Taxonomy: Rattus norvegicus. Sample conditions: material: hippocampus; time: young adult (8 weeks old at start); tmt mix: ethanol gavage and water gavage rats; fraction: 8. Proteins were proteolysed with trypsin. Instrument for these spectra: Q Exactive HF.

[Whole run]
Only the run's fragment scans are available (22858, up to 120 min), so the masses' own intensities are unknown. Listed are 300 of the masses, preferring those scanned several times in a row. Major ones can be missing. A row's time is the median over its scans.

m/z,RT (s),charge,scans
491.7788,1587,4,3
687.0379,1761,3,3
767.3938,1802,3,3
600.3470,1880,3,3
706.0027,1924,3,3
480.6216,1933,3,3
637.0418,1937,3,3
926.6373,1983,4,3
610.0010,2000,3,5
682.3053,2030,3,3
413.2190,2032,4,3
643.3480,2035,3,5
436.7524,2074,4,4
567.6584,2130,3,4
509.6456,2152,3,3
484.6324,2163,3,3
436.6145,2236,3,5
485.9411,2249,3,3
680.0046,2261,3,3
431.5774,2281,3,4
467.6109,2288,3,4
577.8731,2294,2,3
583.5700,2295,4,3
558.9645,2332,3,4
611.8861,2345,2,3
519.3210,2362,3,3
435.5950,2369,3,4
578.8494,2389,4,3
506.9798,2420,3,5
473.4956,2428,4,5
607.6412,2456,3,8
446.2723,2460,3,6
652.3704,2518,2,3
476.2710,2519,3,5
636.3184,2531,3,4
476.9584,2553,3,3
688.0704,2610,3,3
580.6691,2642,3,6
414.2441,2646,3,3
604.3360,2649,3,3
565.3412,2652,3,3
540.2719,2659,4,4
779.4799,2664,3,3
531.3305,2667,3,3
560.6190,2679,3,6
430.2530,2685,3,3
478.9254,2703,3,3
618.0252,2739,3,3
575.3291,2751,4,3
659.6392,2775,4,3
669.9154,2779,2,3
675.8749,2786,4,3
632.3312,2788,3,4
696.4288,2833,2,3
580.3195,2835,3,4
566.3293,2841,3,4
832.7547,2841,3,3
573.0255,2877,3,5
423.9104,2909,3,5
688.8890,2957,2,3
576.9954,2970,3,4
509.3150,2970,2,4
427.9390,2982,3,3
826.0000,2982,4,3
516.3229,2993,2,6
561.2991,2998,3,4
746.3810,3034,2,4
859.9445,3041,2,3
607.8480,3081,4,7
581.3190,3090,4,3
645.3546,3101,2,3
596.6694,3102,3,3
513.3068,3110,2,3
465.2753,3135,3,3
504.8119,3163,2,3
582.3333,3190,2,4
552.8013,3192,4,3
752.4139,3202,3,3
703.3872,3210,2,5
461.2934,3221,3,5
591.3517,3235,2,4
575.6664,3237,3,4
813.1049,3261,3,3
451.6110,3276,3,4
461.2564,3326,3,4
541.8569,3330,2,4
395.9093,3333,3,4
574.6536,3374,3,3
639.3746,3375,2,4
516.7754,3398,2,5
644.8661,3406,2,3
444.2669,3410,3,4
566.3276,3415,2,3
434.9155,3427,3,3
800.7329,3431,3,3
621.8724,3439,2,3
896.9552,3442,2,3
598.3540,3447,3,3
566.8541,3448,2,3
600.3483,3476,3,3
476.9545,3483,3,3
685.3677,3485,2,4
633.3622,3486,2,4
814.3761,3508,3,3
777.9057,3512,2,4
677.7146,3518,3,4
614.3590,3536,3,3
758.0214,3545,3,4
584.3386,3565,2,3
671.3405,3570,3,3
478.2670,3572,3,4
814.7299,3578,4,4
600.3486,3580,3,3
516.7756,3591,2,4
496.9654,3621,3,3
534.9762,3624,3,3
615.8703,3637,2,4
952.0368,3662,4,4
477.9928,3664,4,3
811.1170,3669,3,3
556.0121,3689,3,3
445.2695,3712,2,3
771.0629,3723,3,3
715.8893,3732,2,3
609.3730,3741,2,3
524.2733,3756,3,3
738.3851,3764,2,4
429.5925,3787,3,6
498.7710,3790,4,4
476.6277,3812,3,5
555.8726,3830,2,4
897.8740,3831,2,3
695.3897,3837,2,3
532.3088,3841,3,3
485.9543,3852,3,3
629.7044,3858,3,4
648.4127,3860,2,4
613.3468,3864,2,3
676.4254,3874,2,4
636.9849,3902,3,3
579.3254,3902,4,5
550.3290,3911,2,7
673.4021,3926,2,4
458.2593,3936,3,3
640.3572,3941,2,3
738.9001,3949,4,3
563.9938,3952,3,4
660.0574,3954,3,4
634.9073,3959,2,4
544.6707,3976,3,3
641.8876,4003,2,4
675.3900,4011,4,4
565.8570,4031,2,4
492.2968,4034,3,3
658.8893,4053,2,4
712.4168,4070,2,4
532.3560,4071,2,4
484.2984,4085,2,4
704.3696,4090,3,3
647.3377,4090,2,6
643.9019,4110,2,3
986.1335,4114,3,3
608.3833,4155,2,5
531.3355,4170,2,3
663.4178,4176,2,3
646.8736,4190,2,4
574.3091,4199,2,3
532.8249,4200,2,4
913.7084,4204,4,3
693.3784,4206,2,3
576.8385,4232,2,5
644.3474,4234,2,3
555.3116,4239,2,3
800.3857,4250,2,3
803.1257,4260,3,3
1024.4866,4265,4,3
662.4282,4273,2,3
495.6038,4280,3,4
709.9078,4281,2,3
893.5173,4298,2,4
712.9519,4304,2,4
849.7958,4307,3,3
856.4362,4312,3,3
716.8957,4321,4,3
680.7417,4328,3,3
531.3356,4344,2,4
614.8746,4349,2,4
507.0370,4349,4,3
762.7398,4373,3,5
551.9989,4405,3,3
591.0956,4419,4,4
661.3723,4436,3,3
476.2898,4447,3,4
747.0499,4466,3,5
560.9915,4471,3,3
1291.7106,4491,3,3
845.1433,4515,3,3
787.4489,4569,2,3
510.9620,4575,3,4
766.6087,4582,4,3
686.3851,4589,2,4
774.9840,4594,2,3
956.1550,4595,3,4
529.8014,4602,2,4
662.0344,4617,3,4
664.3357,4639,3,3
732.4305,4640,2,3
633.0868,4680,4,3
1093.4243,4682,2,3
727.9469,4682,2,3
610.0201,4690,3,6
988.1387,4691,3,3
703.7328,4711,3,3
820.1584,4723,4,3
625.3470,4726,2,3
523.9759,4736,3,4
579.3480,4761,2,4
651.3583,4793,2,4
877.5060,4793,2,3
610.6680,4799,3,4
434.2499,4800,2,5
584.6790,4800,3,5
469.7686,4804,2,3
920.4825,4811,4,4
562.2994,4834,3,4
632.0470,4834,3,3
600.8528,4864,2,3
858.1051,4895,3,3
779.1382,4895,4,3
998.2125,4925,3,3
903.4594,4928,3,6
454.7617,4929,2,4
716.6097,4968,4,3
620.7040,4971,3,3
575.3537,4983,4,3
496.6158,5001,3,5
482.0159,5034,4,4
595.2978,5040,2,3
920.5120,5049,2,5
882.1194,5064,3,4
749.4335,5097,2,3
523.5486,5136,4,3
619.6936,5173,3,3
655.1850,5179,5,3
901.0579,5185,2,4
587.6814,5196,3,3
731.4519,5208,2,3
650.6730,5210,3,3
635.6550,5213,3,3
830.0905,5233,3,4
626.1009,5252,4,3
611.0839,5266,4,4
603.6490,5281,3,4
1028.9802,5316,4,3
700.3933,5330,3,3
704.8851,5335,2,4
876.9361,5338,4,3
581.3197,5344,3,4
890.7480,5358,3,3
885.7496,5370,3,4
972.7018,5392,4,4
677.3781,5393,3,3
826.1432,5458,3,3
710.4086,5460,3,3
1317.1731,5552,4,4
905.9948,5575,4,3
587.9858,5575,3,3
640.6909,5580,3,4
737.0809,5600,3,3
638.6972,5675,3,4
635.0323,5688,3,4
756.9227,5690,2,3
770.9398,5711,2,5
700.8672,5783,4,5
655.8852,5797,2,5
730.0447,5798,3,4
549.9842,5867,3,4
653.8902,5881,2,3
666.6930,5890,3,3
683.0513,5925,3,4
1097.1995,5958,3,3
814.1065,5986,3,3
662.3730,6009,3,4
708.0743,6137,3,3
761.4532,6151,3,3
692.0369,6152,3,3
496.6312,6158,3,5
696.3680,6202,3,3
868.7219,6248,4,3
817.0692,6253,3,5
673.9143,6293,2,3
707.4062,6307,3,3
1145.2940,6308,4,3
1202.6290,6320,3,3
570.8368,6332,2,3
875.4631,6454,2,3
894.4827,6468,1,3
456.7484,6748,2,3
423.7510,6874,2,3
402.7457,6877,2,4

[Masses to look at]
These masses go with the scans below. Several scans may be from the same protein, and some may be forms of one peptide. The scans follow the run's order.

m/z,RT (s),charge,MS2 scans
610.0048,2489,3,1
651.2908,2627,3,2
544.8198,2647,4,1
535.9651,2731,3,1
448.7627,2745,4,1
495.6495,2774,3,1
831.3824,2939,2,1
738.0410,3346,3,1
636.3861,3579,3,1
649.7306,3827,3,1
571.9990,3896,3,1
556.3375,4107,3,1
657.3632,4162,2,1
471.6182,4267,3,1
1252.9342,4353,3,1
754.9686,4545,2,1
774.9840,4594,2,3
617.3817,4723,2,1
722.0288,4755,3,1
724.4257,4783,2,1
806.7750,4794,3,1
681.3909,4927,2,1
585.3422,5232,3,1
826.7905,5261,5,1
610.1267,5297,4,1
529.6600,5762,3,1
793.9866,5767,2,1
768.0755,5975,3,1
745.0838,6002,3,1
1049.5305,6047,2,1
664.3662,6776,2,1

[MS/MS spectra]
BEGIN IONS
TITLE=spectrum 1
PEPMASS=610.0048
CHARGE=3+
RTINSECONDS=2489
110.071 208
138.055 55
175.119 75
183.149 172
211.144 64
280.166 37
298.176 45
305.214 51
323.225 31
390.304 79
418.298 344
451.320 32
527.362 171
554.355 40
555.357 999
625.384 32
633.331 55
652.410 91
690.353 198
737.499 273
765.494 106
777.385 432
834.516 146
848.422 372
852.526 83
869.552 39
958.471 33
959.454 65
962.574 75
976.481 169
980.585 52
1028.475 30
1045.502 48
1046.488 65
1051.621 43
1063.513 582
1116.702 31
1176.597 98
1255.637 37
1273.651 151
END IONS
Sequence: (tmtpro)-IHPLSQASGGSSNIR
Certainty: 99%
Fragment annotation: 555.36 = b2; 1063.51 = y11; 777.39 = y8; 848.42 = y9; 418.30 = b1; 737.50 = a4; 110.07 = imm(H); 690.35 = y7; 183.15 = int PL-CO; 527.36 = a2; 976.48 = y10; 1273.65 = y13; 834.52 = b5-H2O; 765.49 = b4; 1176.60 = y12; 652.41 = b3; 852.53 = b5; 390.30 = a1; 962.57 = b6-H2O; 175.12 = y1; 1046.49 = y11-NH3; 959.45 = y10-NH3; 211.14 = int PL; 633.33 = y6; 980.59 = b6; 305.21 = tag ion; 1045.50 = y11-H2O; 298.18 = int PLS; 1051.62 = b7; 280.17 = int PLS-H2O; 1255.64 = y13-H2O; 958.47 = y10-H2O

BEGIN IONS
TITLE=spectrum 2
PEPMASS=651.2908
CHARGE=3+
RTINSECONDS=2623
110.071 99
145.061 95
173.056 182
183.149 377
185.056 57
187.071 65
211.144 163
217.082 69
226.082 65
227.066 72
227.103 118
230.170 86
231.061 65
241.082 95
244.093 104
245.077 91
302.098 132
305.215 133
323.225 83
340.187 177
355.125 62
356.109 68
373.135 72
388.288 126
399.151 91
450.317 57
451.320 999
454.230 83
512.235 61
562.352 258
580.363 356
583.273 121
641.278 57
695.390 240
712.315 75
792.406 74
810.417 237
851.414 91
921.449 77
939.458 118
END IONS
Sequence: DGEPIENEEEDDEK(tmtpro)
Certainty: 99%
Fragment annotation: 451.32 = y1; 183.15 = int PI-CO; 580.36 = y2; 562.35 = y2-H2O; 695.39 = y3; 810.42 = y4; 173.06 = b2; 340.19 = int EPI; 211.14 = int PI; 305.22 = tag ion; 302.10 = b3; 583.27 = int PIENE; 227.10 = int EP; 939.46 = y5; 244.09 = int EN; 145.06 = a2; 399.15 = b4; 245.08 = int ED; 454.23 = int PIEN; 921.45 = y5-H2O; 712.32 = int PIENEE; 792.41 = y4-H2O; 227.07 = int ED-H2O; 373.14 = int ENE; 217.08 = int ED-CO; 187.07 = int GE; 231.06 = int DD; 226.08 = int EN-H2O; 355.13 = int ENE-H2O; 512.24 = b5; 641.28 = b6

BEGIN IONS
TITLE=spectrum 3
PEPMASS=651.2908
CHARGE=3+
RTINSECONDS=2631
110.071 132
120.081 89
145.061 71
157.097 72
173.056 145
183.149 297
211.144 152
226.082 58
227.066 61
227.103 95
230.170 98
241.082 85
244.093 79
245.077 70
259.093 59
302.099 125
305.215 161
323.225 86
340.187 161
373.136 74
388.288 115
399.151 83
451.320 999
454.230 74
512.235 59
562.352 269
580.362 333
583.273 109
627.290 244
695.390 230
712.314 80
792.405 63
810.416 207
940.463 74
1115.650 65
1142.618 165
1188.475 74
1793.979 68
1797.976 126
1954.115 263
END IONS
The same precursor as scan 2 and at about the same time. Shared peaks include that scan's b2, b3, b4, b5, y1, y2, y3 and y4.
Sequence: DGEPIENEEEDDEK(tmtpro)
Certainty: 99%
Fragment annotation: 451.32 = y1; 580.36 = y2; 183.15 = int PI-CO; 562.35 = y2-H2O; 695.39 = y3; 810.42 = y4; 340.19 = int EPI; 305.22 = tag ion; 211.14 = int PI; 173.06 = b2; 302.10 = b3; 583.27 = int PIENE; 227.10 = int EP; 241.08 = int EE-H2O; 399.15 = b4; 712.31 = int PIENEE; 244.09 = int EN; 373.14 = int ENE; 454.23 = int PIEN; 145.06 = a2; 245.08 = int ED; 792.41 = y4-H2O; 227.07 = int ED-H2O; 259.09 = int EE; 512.24 = b5; 226.08 = int EN-H2O

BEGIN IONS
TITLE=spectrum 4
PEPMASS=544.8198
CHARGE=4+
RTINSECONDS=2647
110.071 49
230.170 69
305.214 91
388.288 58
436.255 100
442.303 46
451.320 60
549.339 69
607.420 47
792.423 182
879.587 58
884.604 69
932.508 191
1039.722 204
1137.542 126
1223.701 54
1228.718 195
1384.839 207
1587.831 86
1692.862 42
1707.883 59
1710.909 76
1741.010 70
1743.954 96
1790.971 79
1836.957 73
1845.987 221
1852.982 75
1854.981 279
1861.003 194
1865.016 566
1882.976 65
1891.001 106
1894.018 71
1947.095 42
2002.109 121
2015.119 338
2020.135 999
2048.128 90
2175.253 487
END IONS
Sequence: (tmtpro)-MLQDTEDK(tmtpro)RK(tmtpro)
Certainty: 99%
Fragment annotation: 1384.84 = y6; 1039.72 = y3; 792.42 = b4; 1137.54 = b7; 436.26 = b1; 305.21 = tag ion; 1741.01 = y9; 549.34 = b2; 451.32 = y1; 607.42 = y2

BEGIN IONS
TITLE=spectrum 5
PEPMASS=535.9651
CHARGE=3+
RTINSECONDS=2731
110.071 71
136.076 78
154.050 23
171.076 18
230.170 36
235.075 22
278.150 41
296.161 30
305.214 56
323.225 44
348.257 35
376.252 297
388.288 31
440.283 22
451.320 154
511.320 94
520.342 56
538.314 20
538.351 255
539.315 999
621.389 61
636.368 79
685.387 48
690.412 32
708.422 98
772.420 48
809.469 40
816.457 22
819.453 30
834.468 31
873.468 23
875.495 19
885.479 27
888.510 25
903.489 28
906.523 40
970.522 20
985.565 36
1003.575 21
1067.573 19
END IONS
Sequence: (tmtpro)-AYPPTSM(ox)SK(tmtpro)
Certainty: 99%
Fragment annotation: 539.32 = b2; 376.25 = b1; 538.35 = y2; 451.32 = y1; 708.42 = y4-CH4SO; 511.32 = a2; 636.37 = b3; 136.08 = imm(Y); 621.39 = y3-CH4SO; 305.21 = tag ion; 520.34 = y2-H2O; 685.39 = y3; 772.42 = y4; 278.15 = int PPT-H2O; 809.47 = y5-CH4SO; 906.52 = y6-CH4SO; 348.26 = a1; 834.47 = b5; 296.16 = int PPT; 903.49 = b6-H2O; 873.47 = y5; 235.08 = int SM(ox); 816.46 = b5-H2O; 1003.58 = y7-CH4SO; 970.52 = y6; 1067.57 = y7

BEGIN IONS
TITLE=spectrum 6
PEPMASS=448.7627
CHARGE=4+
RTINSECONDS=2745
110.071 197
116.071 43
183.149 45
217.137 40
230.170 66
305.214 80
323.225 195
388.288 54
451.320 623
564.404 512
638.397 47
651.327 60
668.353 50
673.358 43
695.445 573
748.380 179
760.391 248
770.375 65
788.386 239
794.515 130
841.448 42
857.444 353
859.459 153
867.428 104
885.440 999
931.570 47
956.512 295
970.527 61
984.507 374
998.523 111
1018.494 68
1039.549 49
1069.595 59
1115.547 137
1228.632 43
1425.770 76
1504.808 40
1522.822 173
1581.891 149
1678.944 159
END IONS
Sequence: (tmtpro)-LPSGSDHVMLK(tmtpro)
Certainty: 99%
Fragment annotation: 451.32 = y1; 695.45 = y3; 564.40 = y2; 110.07 = imm(H); 794.52 = y4; 998.52 = b7; 305.21 = tag ion; 970.53 = a7; 931.57 = y5; 1228.63 = b9

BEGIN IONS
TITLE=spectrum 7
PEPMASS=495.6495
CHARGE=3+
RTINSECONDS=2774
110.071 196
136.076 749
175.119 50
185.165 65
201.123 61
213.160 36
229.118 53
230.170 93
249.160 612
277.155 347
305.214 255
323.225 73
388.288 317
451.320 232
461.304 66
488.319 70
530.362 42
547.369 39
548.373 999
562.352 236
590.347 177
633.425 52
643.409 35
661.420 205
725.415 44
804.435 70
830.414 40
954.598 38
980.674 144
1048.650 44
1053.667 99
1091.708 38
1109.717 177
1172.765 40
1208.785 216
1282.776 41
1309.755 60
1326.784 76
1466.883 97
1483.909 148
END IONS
Sequence: YLVEK(tmtpro)PK(tmtpro)
Certainty: 99%
Fragment annotation: 548.37 = y2; 136.08 = imm(Y); 249.16 = a2; 277.16 = b2; 305.21 = tag ion; 562.35 = int EK(tmtpro); 451.32 = y1; 1208.79 = y5; 661.42 = int VEK(tmtpro); 1109.72 = y4; 980.67 = y3; 185.17 = int LV-CO; 201.12 = int VE-CO; 229.12 = int VE; 530.36 = y2-H2O; 1091.71 = y4-H2O; 213.16 = int LV; 643.41 = int VEK(tmtpro)-H2O

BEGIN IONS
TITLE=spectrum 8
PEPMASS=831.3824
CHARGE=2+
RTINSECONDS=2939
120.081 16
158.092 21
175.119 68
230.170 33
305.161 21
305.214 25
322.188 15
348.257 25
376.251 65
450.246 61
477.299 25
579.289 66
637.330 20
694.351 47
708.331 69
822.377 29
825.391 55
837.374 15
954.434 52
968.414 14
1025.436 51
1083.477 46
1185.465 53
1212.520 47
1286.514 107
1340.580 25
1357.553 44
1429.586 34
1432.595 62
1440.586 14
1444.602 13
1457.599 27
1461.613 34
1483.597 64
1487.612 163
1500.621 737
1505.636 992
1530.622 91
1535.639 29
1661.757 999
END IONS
Sequence: (tmtpro)-ATC(cam)GMEEEQFR
Certainty: 99%
Fragment annotation: 1661.76 = p; 1286.51 = y10; 708.33 = y5; 175.12 = y1; 579.29 = y4; 376.25 = b1; 450.25 = y3; 825.39 = b5; 1185.47 = y9; 954.43 = b6; 1025.44 = y8; 1212.52 = b8; 694.35 = b4; 1083.48 = b7; 822.38 = p-H2O(2+); 348.26 = a1; 477.30 = b2; 1340.58 = b9; 305.21 = tag ion; 158.09 = y1-NH3; 305.16 = y2-NH3; 637.33 = b3; 120.08 = imm(F); 837.37 = y6; 322.19 = y2; 968.41 = y7

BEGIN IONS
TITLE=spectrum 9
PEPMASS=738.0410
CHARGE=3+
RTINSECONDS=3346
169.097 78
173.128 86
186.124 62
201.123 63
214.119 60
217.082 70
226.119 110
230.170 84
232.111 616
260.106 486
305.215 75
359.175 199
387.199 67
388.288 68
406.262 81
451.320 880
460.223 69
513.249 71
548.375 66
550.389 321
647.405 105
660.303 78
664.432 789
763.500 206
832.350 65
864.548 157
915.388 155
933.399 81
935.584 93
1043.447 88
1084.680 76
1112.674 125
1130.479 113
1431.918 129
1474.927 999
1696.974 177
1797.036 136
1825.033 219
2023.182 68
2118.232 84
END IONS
Sequence: C(cam)VVTAEDGTQSEATVNVK(tmtpro)
Certainty: 99%
Fragment annotation: 451.32 = y1; 664.43 = y3; 232.11 = a2; 260.11 = b2; 550.39 = y2; 763.50 = y4; 359.18 = b3; 864.55 = y5; 915.39 = b9-H2O; 1130.48 = b11-H2O; 647.41 = y3-NH3; 935.58 = y6; 1043.45 = b10-H2O; 173.13 = int VT-CO; 933.40 = b9; 660.30 = b6; 305.22 = tag ion; 513.25 = b5-H2O; 217.08 = int SE; 460.22 = b4; 832.35 = b8; 201.12 = int VT; 186.12 = int VN-CO; 214.12 = int VN

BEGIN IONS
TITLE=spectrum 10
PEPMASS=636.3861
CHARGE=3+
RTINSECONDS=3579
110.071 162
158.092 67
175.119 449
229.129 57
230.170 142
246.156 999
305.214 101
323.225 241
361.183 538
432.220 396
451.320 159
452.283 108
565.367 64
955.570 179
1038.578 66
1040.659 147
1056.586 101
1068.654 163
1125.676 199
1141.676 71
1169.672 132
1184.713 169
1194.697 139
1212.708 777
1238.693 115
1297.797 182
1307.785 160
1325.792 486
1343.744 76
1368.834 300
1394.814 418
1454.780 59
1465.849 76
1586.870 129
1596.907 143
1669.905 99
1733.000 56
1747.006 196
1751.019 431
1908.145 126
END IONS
Sequence: (tmtpro)-EK(tmtpro)ESFNLK(tmtpro)
Certainty: 45%
Fragment annotation: 451.32 = y1; 305.21 = tag ion; 1343.74 = b6

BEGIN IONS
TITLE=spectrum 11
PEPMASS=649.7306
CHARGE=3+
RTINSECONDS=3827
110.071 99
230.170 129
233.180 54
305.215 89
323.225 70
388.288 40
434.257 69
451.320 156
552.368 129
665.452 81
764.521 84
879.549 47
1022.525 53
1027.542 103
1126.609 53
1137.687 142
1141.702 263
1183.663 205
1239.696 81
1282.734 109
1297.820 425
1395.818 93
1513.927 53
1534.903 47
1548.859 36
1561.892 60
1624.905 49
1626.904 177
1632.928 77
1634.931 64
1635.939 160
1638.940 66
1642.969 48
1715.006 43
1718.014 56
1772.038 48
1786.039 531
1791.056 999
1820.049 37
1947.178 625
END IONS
Sequence: (tmtpro)-EAMK(tmtpro)DVITK(tmtpro)
Certainty: 99%
Fragment annotation: 1947.18 = p; 1183.66 = b5; 451.32 = y1; 552.37 = y2; 1282.73 = b6; 1395.82 = b7; 305.22 = tag ion; 764.52 = y4; 665.45 = y3; 434.26 = b1; 1513.93 = y8; 879.55 = y5

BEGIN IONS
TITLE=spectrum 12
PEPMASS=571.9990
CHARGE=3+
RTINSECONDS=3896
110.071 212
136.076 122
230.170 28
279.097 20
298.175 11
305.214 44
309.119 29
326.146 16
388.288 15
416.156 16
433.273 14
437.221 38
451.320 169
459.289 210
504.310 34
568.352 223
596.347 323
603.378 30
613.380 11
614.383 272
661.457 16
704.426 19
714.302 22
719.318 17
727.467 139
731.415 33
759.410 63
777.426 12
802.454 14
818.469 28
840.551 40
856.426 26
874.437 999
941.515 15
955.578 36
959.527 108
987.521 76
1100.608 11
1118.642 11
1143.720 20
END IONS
Sequence: (tmtpro)-PGHYDILYK(tmtpro)
Certainty: 99%
Fragment annotation: 874.44 = b5; 596.35 = b3; 614.38 = y2; 568.35 = a3; 110.07 = imm(H); 459.29 = b2; 451.32 = y1; 727.47 = y3; 136.08 = imm(Y); 959.53 = a6; 987.52 = b6; 759.41 = b4; 305.21 = tag ion; 840.55 = y4; 955.58 = y5; 731.42 = a4; 856.43 = b5-H2O; 279.10 = int YD; 416.16 = int HYD; 1100.61 = b7; 1118.64 = y6

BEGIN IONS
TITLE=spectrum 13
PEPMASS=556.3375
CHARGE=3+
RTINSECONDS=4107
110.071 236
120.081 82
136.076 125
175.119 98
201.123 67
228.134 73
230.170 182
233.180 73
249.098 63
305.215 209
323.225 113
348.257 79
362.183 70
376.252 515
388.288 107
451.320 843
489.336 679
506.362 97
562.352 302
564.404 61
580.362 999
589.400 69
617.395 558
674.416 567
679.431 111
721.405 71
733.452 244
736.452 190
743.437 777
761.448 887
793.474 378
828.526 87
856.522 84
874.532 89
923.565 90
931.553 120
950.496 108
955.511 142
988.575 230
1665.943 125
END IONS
Sequence: (tmtpro)-ALQGSLGGVEK(tmtpro)
Certainty: 99%
Fragment annotation: 580.36 = y2; 761.45 = b5; 451.32 = y1; 743.44 = b5-H2O; 489.34 = b2; 674.42 = b4; 617.40 = b3; 376.25 = b1; 793.47 = y5; 562.35 = y2-H2O; 733.45 = a5; 988.58 = b8; 305.22 = tag ion; 736.45 = y4; 931.55 = b7; 679.43 = y3; 874.53 = b6; 856.52 = b6-H2O; 348.26 = a1; 228.13 = int LGG; 589.40 = a3; 201.12 = int SL

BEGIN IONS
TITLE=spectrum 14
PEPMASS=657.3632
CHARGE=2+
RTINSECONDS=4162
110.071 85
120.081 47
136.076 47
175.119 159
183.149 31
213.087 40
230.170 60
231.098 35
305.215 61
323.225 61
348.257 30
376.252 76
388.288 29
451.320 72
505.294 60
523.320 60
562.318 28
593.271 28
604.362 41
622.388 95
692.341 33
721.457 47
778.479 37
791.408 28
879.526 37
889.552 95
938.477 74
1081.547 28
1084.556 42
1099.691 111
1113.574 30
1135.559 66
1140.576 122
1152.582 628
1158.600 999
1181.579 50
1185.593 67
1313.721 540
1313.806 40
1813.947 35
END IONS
Sequence: (tmtpro)-AFVVGTMER
Certainty: 99%
Fragment annotation: 1313.72 = p; 175.12 = y1; 622.39 = b3; 376.25 = b1; 938.48 = y8; 305.22 = tag ion; 523.32 = b2; 120.08 = imm(F); 721.46 = b4; 879.53 = b6; 778.48 = b5; 692.34 = y6; 348.26 = a1; 791.41 = y7; 593.27 = y5

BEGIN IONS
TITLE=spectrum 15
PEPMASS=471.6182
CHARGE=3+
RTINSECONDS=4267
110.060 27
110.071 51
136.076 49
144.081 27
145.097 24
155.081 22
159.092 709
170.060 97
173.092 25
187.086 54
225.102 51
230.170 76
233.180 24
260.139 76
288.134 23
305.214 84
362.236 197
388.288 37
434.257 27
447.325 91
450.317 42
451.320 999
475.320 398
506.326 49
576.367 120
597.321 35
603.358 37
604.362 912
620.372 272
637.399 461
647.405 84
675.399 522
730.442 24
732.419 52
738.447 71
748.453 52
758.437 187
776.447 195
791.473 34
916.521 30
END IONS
Sequence: (tmtpro)-GLEATWK(tmtpro)
Certainty: 99%
Fragment annotation: 451.32 = y1; 604.36 = b3; 159.09 = imm(W); 675.40 = b4; 637.40 = y2; 475.32 = b2; 620.37 = y2-NH3; 362.24 = b1; 776.45 = b5; 758.44 = b5-H2O; 576.37 = a3; 447.33 = a2; 647.41 = a4; 305.21 = tag ion; 260.14 = int TW-CO; 738.45 = y3; 748.45 = a5; 791.47 = y4-H2O; 173.09 = int AT; 145.10 = int AT-CO; 288.13 = int TW; 155.08 = int AT-H2O

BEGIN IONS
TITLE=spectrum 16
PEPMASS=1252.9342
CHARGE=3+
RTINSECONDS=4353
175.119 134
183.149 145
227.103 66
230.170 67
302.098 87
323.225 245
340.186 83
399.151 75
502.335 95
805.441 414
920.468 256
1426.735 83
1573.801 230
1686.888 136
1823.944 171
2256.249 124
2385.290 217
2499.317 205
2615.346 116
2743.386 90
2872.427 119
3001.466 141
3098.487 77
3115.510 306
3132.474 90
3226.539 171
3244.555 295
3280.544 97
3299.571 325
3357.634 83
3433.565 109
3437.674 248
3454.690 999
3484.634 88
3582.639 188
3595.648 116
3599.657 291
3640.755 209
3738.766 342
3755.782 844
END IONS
Sequence: (tmtpro)-DGEPIENEEEDDEK(tmtpro)HIFSDDSSELTIR
Certainty: 60%
Fragment annotation: 805.44 = y7; 920.47 = y8; 175.12 = y1; 3280.54 = y25; 502.34 = y4

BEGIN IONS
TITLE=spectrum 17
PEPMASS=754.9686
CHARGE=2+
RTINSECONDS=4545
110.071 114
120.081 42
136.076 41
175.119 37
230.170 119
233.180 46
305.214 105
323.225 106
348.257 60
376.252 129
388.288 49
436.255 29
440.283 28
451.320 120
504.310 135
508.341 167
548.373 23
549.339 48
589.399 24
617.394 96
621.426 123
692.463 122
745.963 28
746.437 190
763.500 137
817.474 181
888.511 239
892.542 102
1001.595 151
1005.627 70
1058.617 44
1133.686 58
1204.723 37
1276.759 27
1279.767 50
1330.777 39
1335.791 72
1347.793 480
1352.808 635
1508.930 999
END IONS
Sequence: (tmtpro)-AQLEAALGK(tmtpro)
Certainty: 99%
Fragment annotation: 1508.93 = p; 888.51 = b6; 746.44 = b4; 817.47 = b5; 508.34 = y2; 1001.60 = b7; 763.50 = y5; 504.31 = b2; 376.25 = b1; 621.43 = y3; 692.46 = y4; 451.32 = y1; 305.21 = tag ion; 892.54 = y6; 617.39 = b3; 1005.63 = y7; 348.26 = a1; 1133.69 = y8; 1058.62 = b8; 745.96 = p-H2O(2+); 589.40 = a3

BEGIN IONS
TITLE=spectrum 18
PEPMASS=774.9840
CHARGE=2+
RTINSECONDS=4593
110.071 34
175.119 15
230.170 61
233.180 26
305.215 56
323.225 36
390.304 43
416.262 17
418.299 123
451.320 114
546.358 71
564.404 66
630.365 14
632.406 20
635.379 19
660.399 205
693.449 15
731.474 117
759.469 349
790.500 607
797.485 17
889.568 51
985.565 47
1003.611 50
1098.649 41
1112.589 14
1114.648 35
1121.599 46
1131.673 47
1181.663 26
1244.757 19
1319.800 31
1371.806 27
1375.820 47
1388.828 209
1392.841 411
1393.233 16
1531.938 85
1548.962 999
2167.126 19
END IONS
Sequence: (tmtpro)-LQNVPELK(tmtpro)
Certainty: 99%
Fragment annotation: 1548.96 = p; 790.50 = y4; 759.47 = b4; 660.40 = b3; 418.30 = b1; 731.47 = a4; 451.32 = y1; 546.36 = b2; 564.40 = y2; 305.22 = tag ion; 889.57 = y5; 1003.61 = y6; 1131.67 = y7; 985.57 = b6; 390.30 = a1; 1098.65 = b7; 1114.65 = y7-NH3; 632.41 = a3; 693.45 = y3

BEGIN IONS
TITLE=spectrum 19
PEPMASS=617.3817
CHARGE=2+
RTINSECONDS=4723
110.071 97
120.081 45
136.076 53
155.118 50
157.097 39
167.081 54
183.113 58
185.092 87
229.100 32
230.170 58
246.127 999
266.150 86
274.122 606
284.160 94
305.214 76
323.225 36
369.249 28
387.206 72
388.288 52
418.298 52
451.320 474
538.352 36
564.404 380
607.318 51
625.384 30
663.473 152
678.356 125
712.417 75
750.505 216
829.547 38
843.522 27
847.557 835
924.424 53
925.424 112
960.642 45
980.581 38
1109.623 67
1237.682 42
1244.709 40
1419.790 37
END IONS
Sequence: C(cam)IIPSVIK(tmtpro)
Certainty: 99%
Fragment annotation: 246.13 = a2; 847.56 = y5; 274.12 = b2; 451.32 = y1; 564.40 = y2; 750.51 = y4; 663.47 = y3; 284.16 = int PSV; 185.09 = int PS; 266.15 = int PSV-H2O; 305.21 = tag ion; 387.21 = b3; 167.08 = int PS-H2O; 960.64 = y6; 157.10 = int PS-CO; 829.55 = y5-H2O

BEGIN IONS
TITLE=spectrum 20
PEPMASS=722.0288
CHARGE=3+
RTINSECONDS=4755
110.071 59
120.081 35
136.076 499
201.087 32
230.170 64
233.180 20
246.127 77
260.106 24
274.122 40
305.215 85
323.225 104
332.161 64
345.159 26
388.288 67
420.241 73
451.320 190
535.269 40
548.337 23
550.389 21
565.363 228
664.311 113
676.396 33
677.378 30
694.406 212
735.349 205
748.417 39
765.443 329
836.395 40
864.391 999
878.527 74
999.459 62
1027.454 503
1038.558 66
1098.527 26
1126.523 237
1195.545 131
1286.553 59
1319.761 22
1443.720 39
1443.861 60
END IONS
Sequence: (tmtpro)-N(deam)DEAEYVC(cam)IAENK(tmtpro)
Certainty: 99%
Fragment annotation: 864.39 = b5; 1027.45 = b6; 136.08 = imm(Y); 765.44 = y4; 1126.52 = b7; 565.36 = y2; 694.41 = y3; 735.35 = b4; 451.32 = y1; 664.31 = b3; 305.22 = tag ion; 246.13 = int C(cam)I-CO; 878.53 = y5; 420.24 = b1; 1038.56 = y6; 999.46 = a6; 1286.55 = b8; 535.27 = b2; 836.40 = a5; 274.12 = int C(cam)I; 748.42 = y4-NH3; 676.40 = y3-H2O; 201.09 = int EA; 677.38 = y3-NH3; 1098.53 = a7; 345.16 = int C(cam)IA; 260.11 = int VC(cam); 548.34 = y2-NH3

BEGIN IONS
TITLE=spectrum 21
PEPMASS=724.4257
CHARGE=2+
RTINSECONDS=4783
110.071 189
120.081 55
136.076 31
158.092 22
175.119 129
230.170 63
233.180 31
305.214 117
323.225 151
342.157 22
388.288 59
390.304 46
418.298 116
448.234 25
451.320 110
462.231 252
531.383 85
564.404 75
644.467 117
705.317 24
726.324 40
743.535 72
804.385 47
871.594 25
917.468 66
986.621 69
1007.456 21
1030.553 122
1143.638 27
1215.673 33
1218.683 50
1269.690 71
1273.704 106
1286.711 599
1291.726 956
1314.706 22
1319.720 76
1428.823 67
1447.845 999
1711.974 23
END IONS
Sequence: (tmtpro)-LLLVQDASER
Certainty: 99%
Fragment annotation: 1447.85 = p; 462.23 = y4; 175.12 = y1; 1030.55 = y9; 305.21 = tag ion; 644.47 = b3; 418.30 = b1; 531.38 = b2; 743.54 = b4; 986.62 = b6; 917.47 = y8; 804.39 = y7; 390.30 = a1; 871.59 = b5; 705.32 = y6; 158.09 = y1-NH3

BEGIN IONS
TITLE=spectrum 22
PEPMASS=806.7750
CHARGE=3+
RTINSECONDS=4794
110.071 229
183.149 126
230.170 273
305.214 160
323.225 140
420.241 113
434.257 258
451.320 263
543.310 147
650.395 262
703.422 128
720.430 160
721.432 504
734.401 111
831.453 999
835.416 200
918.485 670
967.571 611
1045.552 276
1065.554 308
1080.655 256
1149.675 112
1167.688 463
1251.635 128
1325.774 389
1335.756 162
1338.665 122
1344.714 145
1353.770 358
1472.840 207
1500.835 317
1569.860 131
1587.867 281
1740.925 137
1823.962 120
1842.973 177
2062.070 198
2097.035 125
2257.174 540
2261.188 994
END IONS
Sequence: (tmtpro)-DK(tmtpro)DISWFSPN(-nh3)GEK(tmtpro)
Certainty: 70%
Fragment annotation: 831.45 = y5; 918.49 = y6; 967.57 = b3; 1167.69 = b5; 1325.77 = a6; 1353.77 = b6; 1500.84 = b7; 1065.55 = y7; 1587.87 = b8; 451.32 = y1; 1080.66 = b4; 1472.84 = a7; 1335.76 = b6-H2O; 305.21 = tag ion; 1569.86 = b8-H2O; 1251.64 = y8; 1338.67 = y9; 420.24 = b1; 1149.68 = b5-H2O; 734.40 = y4

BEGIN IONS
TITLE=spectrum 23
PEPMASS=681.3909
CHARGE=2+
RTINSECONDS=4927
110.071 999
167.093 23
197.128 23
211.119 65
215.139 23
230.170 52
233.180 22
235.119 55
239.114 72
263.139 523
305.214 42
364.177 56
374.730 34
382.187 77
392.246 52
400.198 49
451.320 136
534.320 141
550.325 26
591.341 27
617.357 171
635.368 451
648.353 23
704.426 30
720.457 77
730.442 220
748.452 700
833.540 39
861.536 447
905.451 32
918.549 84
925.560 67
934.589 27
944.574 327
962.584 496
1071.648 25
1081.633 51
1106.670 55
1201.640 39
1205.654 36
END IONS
Sequence: (tmtpro)-SAATLITHPF
Certainty: 99%
Fragment annotation: 110.07 = imm(H); 748.45 = b5; 263.14 = y2; 962.58 = b7; 635.37 = b4; 861.54 = b6; 944.57 = b7-H2O; 730.44 = b5-H2O; 617.36 = b4-H2O; 534.32 = b3; 382.19 = y3-H2O; 720.46 = a5; 239.11 = int TH; 211.12 = int TH-CO; 235.12 = int HP; 392.25 = b1; 1081.63 = b8-H2O; 400.20 = y3; 305.21 = tag ion; 833.54 = a6; 934.59 = a7; 550.33 = b8(2+); 215.14 = int TL; 197.13 = int TL-H2O

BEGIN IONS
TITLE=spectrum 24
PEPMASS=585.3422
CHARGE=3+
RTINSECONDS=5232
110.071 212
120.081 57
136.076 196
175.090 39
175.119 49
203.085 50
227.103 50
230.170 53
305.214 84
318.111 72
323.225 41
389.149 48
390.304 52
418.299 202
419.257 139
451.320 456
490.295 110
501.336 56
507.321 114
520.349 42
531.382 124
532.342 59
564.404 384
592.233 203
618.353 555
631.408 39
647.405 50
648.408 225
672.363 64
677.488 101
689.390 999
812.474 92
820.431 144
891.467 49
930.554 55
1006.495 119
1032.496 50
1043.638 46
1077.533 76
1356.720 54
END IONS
Sequence: (tmtpro)-NAQAMADALLK(tmtpro)
Certainty: 99%
Fragment annotation: 689.39 = b4; 618.35 = b3; 451.32 = y1; 564.40 = y2; 820.43 = b5; 419.26 = b1; 1006.50 = b7; 490.30 = b2; 677.49 = y3; 305.21 = tag ion; 1077.53 = b8; 318.11 = int MAD; 672.36 = b4-NH3; 203.09 = int AM; 891.47 = b6; 389.15 = int AMAD; 175.09 = int AM-CO

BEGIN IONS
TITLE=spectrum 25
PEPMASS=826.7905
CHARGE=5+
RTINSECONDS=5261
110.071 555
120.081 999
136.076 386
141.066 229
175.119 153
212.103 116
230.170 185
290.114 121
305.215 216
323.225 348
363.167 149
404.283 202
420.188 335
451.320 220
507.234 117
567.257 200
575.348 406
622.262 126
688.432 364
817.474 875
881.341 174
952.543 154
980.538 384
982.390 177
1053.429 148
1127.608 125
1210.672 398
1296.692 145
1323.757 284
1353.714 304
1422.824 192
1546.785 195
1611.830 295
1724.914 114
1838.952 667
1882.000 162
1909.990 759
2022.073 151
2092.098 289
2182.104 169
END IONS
Sequence: not identified

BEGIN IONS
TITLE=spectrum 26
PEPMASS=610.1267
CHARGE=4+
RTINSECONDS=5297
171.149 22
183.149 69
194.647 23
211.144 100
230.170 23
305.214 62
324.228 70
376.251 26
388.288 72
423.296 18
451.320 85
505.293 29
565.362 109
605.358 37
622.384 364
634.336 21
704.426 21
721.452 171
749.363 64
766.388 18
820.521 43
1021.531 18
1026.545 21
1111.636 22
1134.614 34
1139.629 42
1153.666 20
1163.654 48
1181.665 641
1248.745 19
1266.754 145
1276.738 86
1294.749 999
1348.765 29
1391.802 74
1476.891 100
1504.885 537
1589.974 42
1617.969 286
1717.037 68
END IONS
Sequence: (tmtpro)-AEEDK(tmtpro)IPLLVVGNK(tmtpro)
Certainty: 99%
Fragment annotation: 1294.75 = b6; 1181.67 = b5; 1504.89 = b8; 622.38 = y3; 1617.97 = b9; 721.45 = y4; 1266.75 = a6; 565.36 = y2; 211.14 = int IP; 1476.89 = a8; 1276.74 = b6-H2O; 451.32 = y1; 1391.80 = b7; 324.23 = int IPL; 183.15 = int IP-CO; 1717.04 = b10; 749.36 = b4; 305.21 = tag ion; 1163.65 = b5-H2O; 820.52 = y5; 1589.97 = a9; 605.36 = y3-NH3; 505.29 = b2; 376.25 = b1; 634.34 = b3; 704.43 = y4-NH3; 1153.67 = a5; 423.30 = int PLLV

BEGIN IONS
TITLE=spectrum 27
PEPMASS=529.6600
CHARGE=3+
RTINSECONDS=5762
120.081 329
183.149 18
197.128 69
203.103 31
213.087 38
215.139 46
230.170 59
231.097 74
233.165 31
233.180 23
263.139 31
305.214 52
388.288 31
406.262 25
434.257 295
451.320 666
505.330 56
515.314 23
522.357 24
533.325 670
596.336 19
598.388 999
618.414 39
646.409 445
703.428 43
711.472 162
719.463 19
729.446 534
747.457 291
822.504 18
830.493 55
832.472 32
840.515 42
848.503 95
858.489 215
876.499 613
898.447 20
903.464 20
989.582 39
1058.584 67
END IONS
Sequence: (tmtpro)-EVLTEIFK(tmtpro)
Certainty: 99%
Fragment annotation: 598.39 = y2; 533.33 = b2; 451.32 = y1; 876.50 = b5; 729.45 = b4-H2O; 646.41 = b3; 120.08 = imm(F); 434.26 = b1; 747.46 = b4; 858.49 = b5-H2O; 711.47 = y3; 848.50 = a5; 231.10 = int TE; 197.13 = int LT-H2O; 505.33 = a2; 305.21 = tag ion; 215.14 = int LT; 840.52 = y4; 618.41 = a3; 989.58 = b6; 213.09 = int TE-H2O; 203.10 = int TE-CO; 406.26 = a1; 515.31 = b2-H2O; 719.46 = a4; 822.50 = y4-H2O

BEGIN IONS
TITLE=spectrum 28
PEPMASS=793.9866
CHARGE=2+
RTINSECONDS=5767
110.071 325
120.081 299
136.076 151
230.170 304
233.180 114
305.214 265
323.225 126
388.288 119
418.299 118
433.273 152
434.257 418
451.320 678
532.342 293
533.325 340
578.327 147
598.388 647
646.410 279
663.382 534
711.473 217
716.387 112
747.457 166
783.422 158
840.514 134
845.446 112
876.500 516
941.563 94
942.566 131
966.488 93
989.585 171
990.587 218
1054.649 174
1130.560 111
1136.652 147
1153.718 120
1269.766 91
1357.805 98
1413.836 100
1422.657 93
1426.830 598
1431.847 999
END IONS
The same neutral mass as scan 27, in a different charge state and at about the same time. The peaks in common include that scan's b3, b4, b5, b6, y1, y2, y3 and y4.
Sequence: (tmtpro)-EVLTEIFK(tmtpro)
Certainty: 99%
Fragment annotation: 451.32 = y1; 598.39 = y2; 876.50 = b5; 434.26 = b1; 533.33 = b2; 120.08 = imm(F); 646.41 = b3; 305.21 = tag ion; 711.47 = y3; 1054.65 = y6; 989.59 = b6; 747.46 = b4; 1136.65 = b7; 840.51 = y4; 1153.72 = y7; 941.56 = y5

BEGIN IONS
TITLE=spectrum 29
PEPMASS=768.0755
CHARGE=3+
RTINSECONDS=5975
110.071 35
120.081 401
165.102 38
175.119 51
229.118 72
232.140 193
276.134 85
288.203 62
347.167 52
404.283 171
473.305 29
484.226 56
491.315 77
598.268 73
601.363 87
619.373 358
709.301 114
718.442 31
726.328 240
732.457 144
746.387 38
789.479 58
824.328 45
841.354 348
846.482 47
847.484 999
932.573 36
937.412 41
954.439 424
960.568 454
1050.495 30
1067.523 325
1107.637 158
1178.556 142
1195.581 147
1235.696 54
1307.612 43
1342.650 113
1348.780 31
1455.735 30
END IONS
Sequence: (tmtpro)-VSQLDLFQLLDQNHDGR
Certainty: 99%
Fragment annotation: 847.48 = b5; 960.57 = b6; 954.44 = y8; 120.08 = imm(F); 619.37 = b3; 841.35 = y7; 1067.52 = y9; 726.33 = y6; 232.14 = y2; 404.28 = b1; 1107.64 = b7; 1195.58 = y10; 732.46 = b4; 1178.56 = y10-NH3; 709.30 = y6-NH3; 1342.65 = y11; 601.36 = b3-H2O; 276.13 = int FQ; 491.32 = b2; 598.27 = y5; 229.12 = int LD; 484.23 = y4; 1235.70 = b8; 347.17 = y3; 175.12 = y1; 824.33 = y7-NH3; 937.41 = y8-NH3; 932.57 = a6; 110.07 = imm(H); 1348.78 = b9; 1050.50 = y9-NH3; 1455.74 = y12; 473.31 = b2-H2O

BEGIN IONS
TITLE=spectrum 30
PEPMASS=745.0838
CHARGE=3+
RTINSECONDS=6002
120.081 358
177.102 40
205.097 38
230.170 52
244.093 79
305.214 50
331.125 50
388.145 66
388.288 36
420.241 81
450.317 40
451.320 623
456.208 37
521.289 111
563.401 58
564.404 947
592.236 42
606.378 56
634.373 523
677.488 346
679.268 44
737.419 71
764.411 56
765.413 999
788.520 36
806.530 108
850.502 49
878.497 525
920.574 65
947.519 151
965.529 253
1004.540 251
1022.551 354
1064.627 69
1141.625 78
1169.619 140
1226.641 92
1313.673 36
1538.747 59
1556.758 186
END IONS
Sequence: (tmtpro)-DTLMLSGFGSNEILK(tmtpro)
Certainty: 99%
Fragment annotation: 765.41 = b4; 564.40 = y2; 451.32 = y1; 878.50 = b5; 634.37 = b3; 120.08 = imm(F); 1022.55 = b7; 677.49 = y3; 965.53 = b6; 1004.54 = b7-H2O; 1556.76 = b12; 947.52 = b6-H2O; 1169.62 = b8; 521.29 = b2; 806.53 = y4; 1226.64 = b9; 420.24 = b1; 244.09 = int NE; 1141.63 = a8; 737.42 = a4; 1064.63 = y7; 388.15 = int GSNE; 920.57 = y5; 1538.75 = b12-H2O; 606.38 = a3; 305.21 = tag ion; 331.13 = int SNE; 850.50 = a5; 177.10 = int GF-CO; 205.10 = int GF; 788.52 = y4-H2O; 1313.67 = b10

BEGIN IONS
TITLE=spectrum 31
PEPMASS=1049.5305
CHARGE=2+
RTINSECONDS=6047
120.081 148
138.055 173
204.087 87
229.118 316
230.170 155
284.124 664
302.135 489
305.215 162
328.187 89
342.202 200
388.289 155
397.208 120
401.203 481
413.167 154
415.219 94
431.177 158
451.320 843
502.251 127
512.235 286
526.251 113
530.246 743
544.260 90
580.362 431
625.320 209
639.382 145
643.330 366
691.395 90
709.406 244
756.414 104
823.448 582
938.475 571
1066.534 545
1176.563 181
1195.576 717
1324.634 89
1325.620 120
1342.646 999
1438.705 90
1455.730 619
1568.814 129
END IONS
Sequence: DSVVEILFEQDNEEK(tmtpro)
Certainty: 99%
Fragment annotation: 1342.65 = y8; 451.32 = y1; 530.25 = b5; 1195.58 = y7; 284.12 = b3-H2O; 1455.73 = y9; 823.45 = y4; 938.48 = y5; 1066.53 = y6; 302.14 = b3; 401.20 = b4; 580.36 = y2; 643.33 = b6; 229.12 = int VE; 512.24 = b5-H2O; 709.41 = y3; 625.32 = b6-H2O; 342.20 = int VEI; 305.22 = tag ion; 120.08 = imm(F); 1568.81 = y10; 502.25 = a5; 1325.62 = y8-NH3; 756.41 = b7; 415.22 = int SVVE; 691.40 = y3-H2O; 1438.71 = y9-NH3; 1324.63 = y8-H2O; 328.19 = int VVE

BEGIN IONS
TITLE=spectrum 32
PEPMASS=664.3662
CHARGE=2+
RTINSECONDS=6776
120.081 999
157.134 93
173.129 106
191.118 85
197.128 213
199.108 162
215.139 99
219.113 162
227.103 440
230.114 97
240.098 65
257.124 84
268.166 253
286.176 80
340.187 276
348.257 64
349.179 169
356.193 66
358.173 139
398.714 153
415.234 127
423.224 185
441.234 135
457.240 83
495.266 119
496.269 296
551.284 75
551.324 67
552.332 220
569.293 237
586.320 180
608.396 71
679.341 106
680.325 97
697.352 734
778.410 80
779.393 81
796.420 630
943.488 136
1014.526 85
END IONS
Sequence: unassigned

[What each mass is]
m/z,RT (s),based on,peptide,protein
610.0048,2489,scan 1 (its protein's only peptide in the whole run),(tmtpro)-IHPLSQASGGSSNIR,Cdkl5 (rests on one peptide)
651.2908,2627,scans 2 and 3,DGEPIENEEEDDEK(tmtpro),Ncam1
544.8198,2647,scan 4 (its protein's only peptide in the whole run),(tmtpro)-MLQDTEDK(tmtpro)RK(tmtpro),Wasf1 (rests on one peptide)
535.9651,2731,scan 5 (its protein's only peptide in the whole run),(tmtpro)-AYPPTSM(ox)SK(tmtpro),Naxe (rests on one peptide)
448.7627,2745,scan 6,(tmtpro)-LPSGSDHVMLK(tmtpro),Ncam1
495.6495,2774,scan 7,YLVEK(tmtpro)PK(tmtpro),Actr10
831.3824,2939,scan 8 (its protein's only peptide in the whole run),(tmtpro)-ATC(cam)GMEEEQFR,Dock3 (rests on one peptide)
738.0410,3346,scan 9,C(cam)VVTAEDGTQSEATVNVK(tmtpro),Ncam1
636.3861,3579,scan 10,(tmtpro)-EK(tmtpro)ESFNLK(tmtpro) (only a guess),"Rnf40, if the peptide is right"
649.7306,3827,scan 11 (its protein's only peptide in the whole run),(tmtpro)-EAMK(tmtpro)DVITK(tmtpro),Ccdc91 (rests on one peptide)
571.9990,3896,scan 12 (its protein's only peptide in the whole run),(tmtpro)-PGHYDILYK(tmtpro),Otub1 (rests on one peptide)
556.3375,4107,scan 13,(tmtpro)-ALQGSLGGVEK(tmtpro),Rnf40
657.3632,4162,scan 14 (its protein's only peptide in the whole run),(tmtpro)-AFVVGTMER,Vwf (rests on one peptide)
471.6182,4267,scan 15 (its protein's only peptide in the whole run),(tmtpro)-GLEATWK(tmtpro),Lamp5 (rests on one peptide)
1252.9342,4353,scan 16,(tmtpro)-DGEPIENEEEDDEK(tmtpro)HIFSDDSSELTIR (uncertain),"Ncam1, if the peptide is right"
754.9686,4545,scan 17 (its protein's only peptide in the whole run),(tmtpro)-AQLEAALGK(tmtpro),Vma12 (rests on one peptide)
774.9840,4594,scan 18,(tmtpro)-LQNVPELK(tmtpro),Tbc1d17
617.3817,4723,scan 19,C(cam)IIPSVIK(tmtpro),Actr10
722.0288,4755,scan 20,(tmtpro)-N(deam)DEAEYVC(cam)IAENK(tmtpro),Ncam1
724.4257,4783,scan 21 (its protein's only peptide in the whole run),(tmtpro)-LLLVQDASER,Stard3nl (rests on one peptide)
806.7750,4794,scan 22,(tmtpro)-DK(tmtpro)DISWFSPN(-nh3)GEK(tmtpro) (uncertain),"Ncam1, if the peptide is right"
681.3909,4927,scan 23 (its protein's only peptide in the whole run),(tmtpro)-SAATLITHPF,Mtch2 (rests on one peptide)
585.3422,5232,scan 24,(tmtpro)-NAQAMADALLK(tmtpro),Shmt2
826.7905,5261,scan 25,unknown,-
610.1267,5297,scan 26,(tmtpro)-AEEDK(tmtpro)IPLLVVGNK(tmtpro),Ralb
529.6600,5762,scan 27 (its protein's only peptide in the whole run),(tmtpro)-EVLTEIFK(tmtpro),Hectd4 (rests on one peptide)
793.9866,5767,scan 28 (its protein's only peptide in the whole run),(tmtpro)-EVLTEIFK(tmtpro),Hectd4 (rests on one peptide)
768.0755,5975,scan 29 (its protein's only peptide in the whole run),(tmtpro)-VSQLDLFQLLDQNHDGR,P4htm (rests on one peptide)
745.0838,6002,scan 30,(tmtpro)-DTLMLSGFGSNEILK(tmtpro),Tbc1d17
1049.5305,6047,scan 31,DSVVEILFEQDNEEK(tmtpro),Actr10
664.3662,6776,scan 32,unknown,-

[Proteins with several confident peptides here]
- Scans 2, 3, 6, 9 and 20: 4 peptides of Neural cell adhesion molecule 1 (Ncam1, P13596). These scans cover residues 96-113, 250-263, 281-293 and 662-672 of its 858 residues. Scans 16 and 22 may belong here too.
- Scans 7, 19 and 31: 3 peptides of Actin related protein 10 (Actr10, A0A8I6A8R4). These scans cover residues 37-44, 326-340 and 387-393 of its 479 residues.
- Scans 18 and 30: 2 peptides of TBC1 domain family member 17 (Tbc1d17, A6JAS9). These scans cover residues 297-304 and 540-554 of its 646 residues.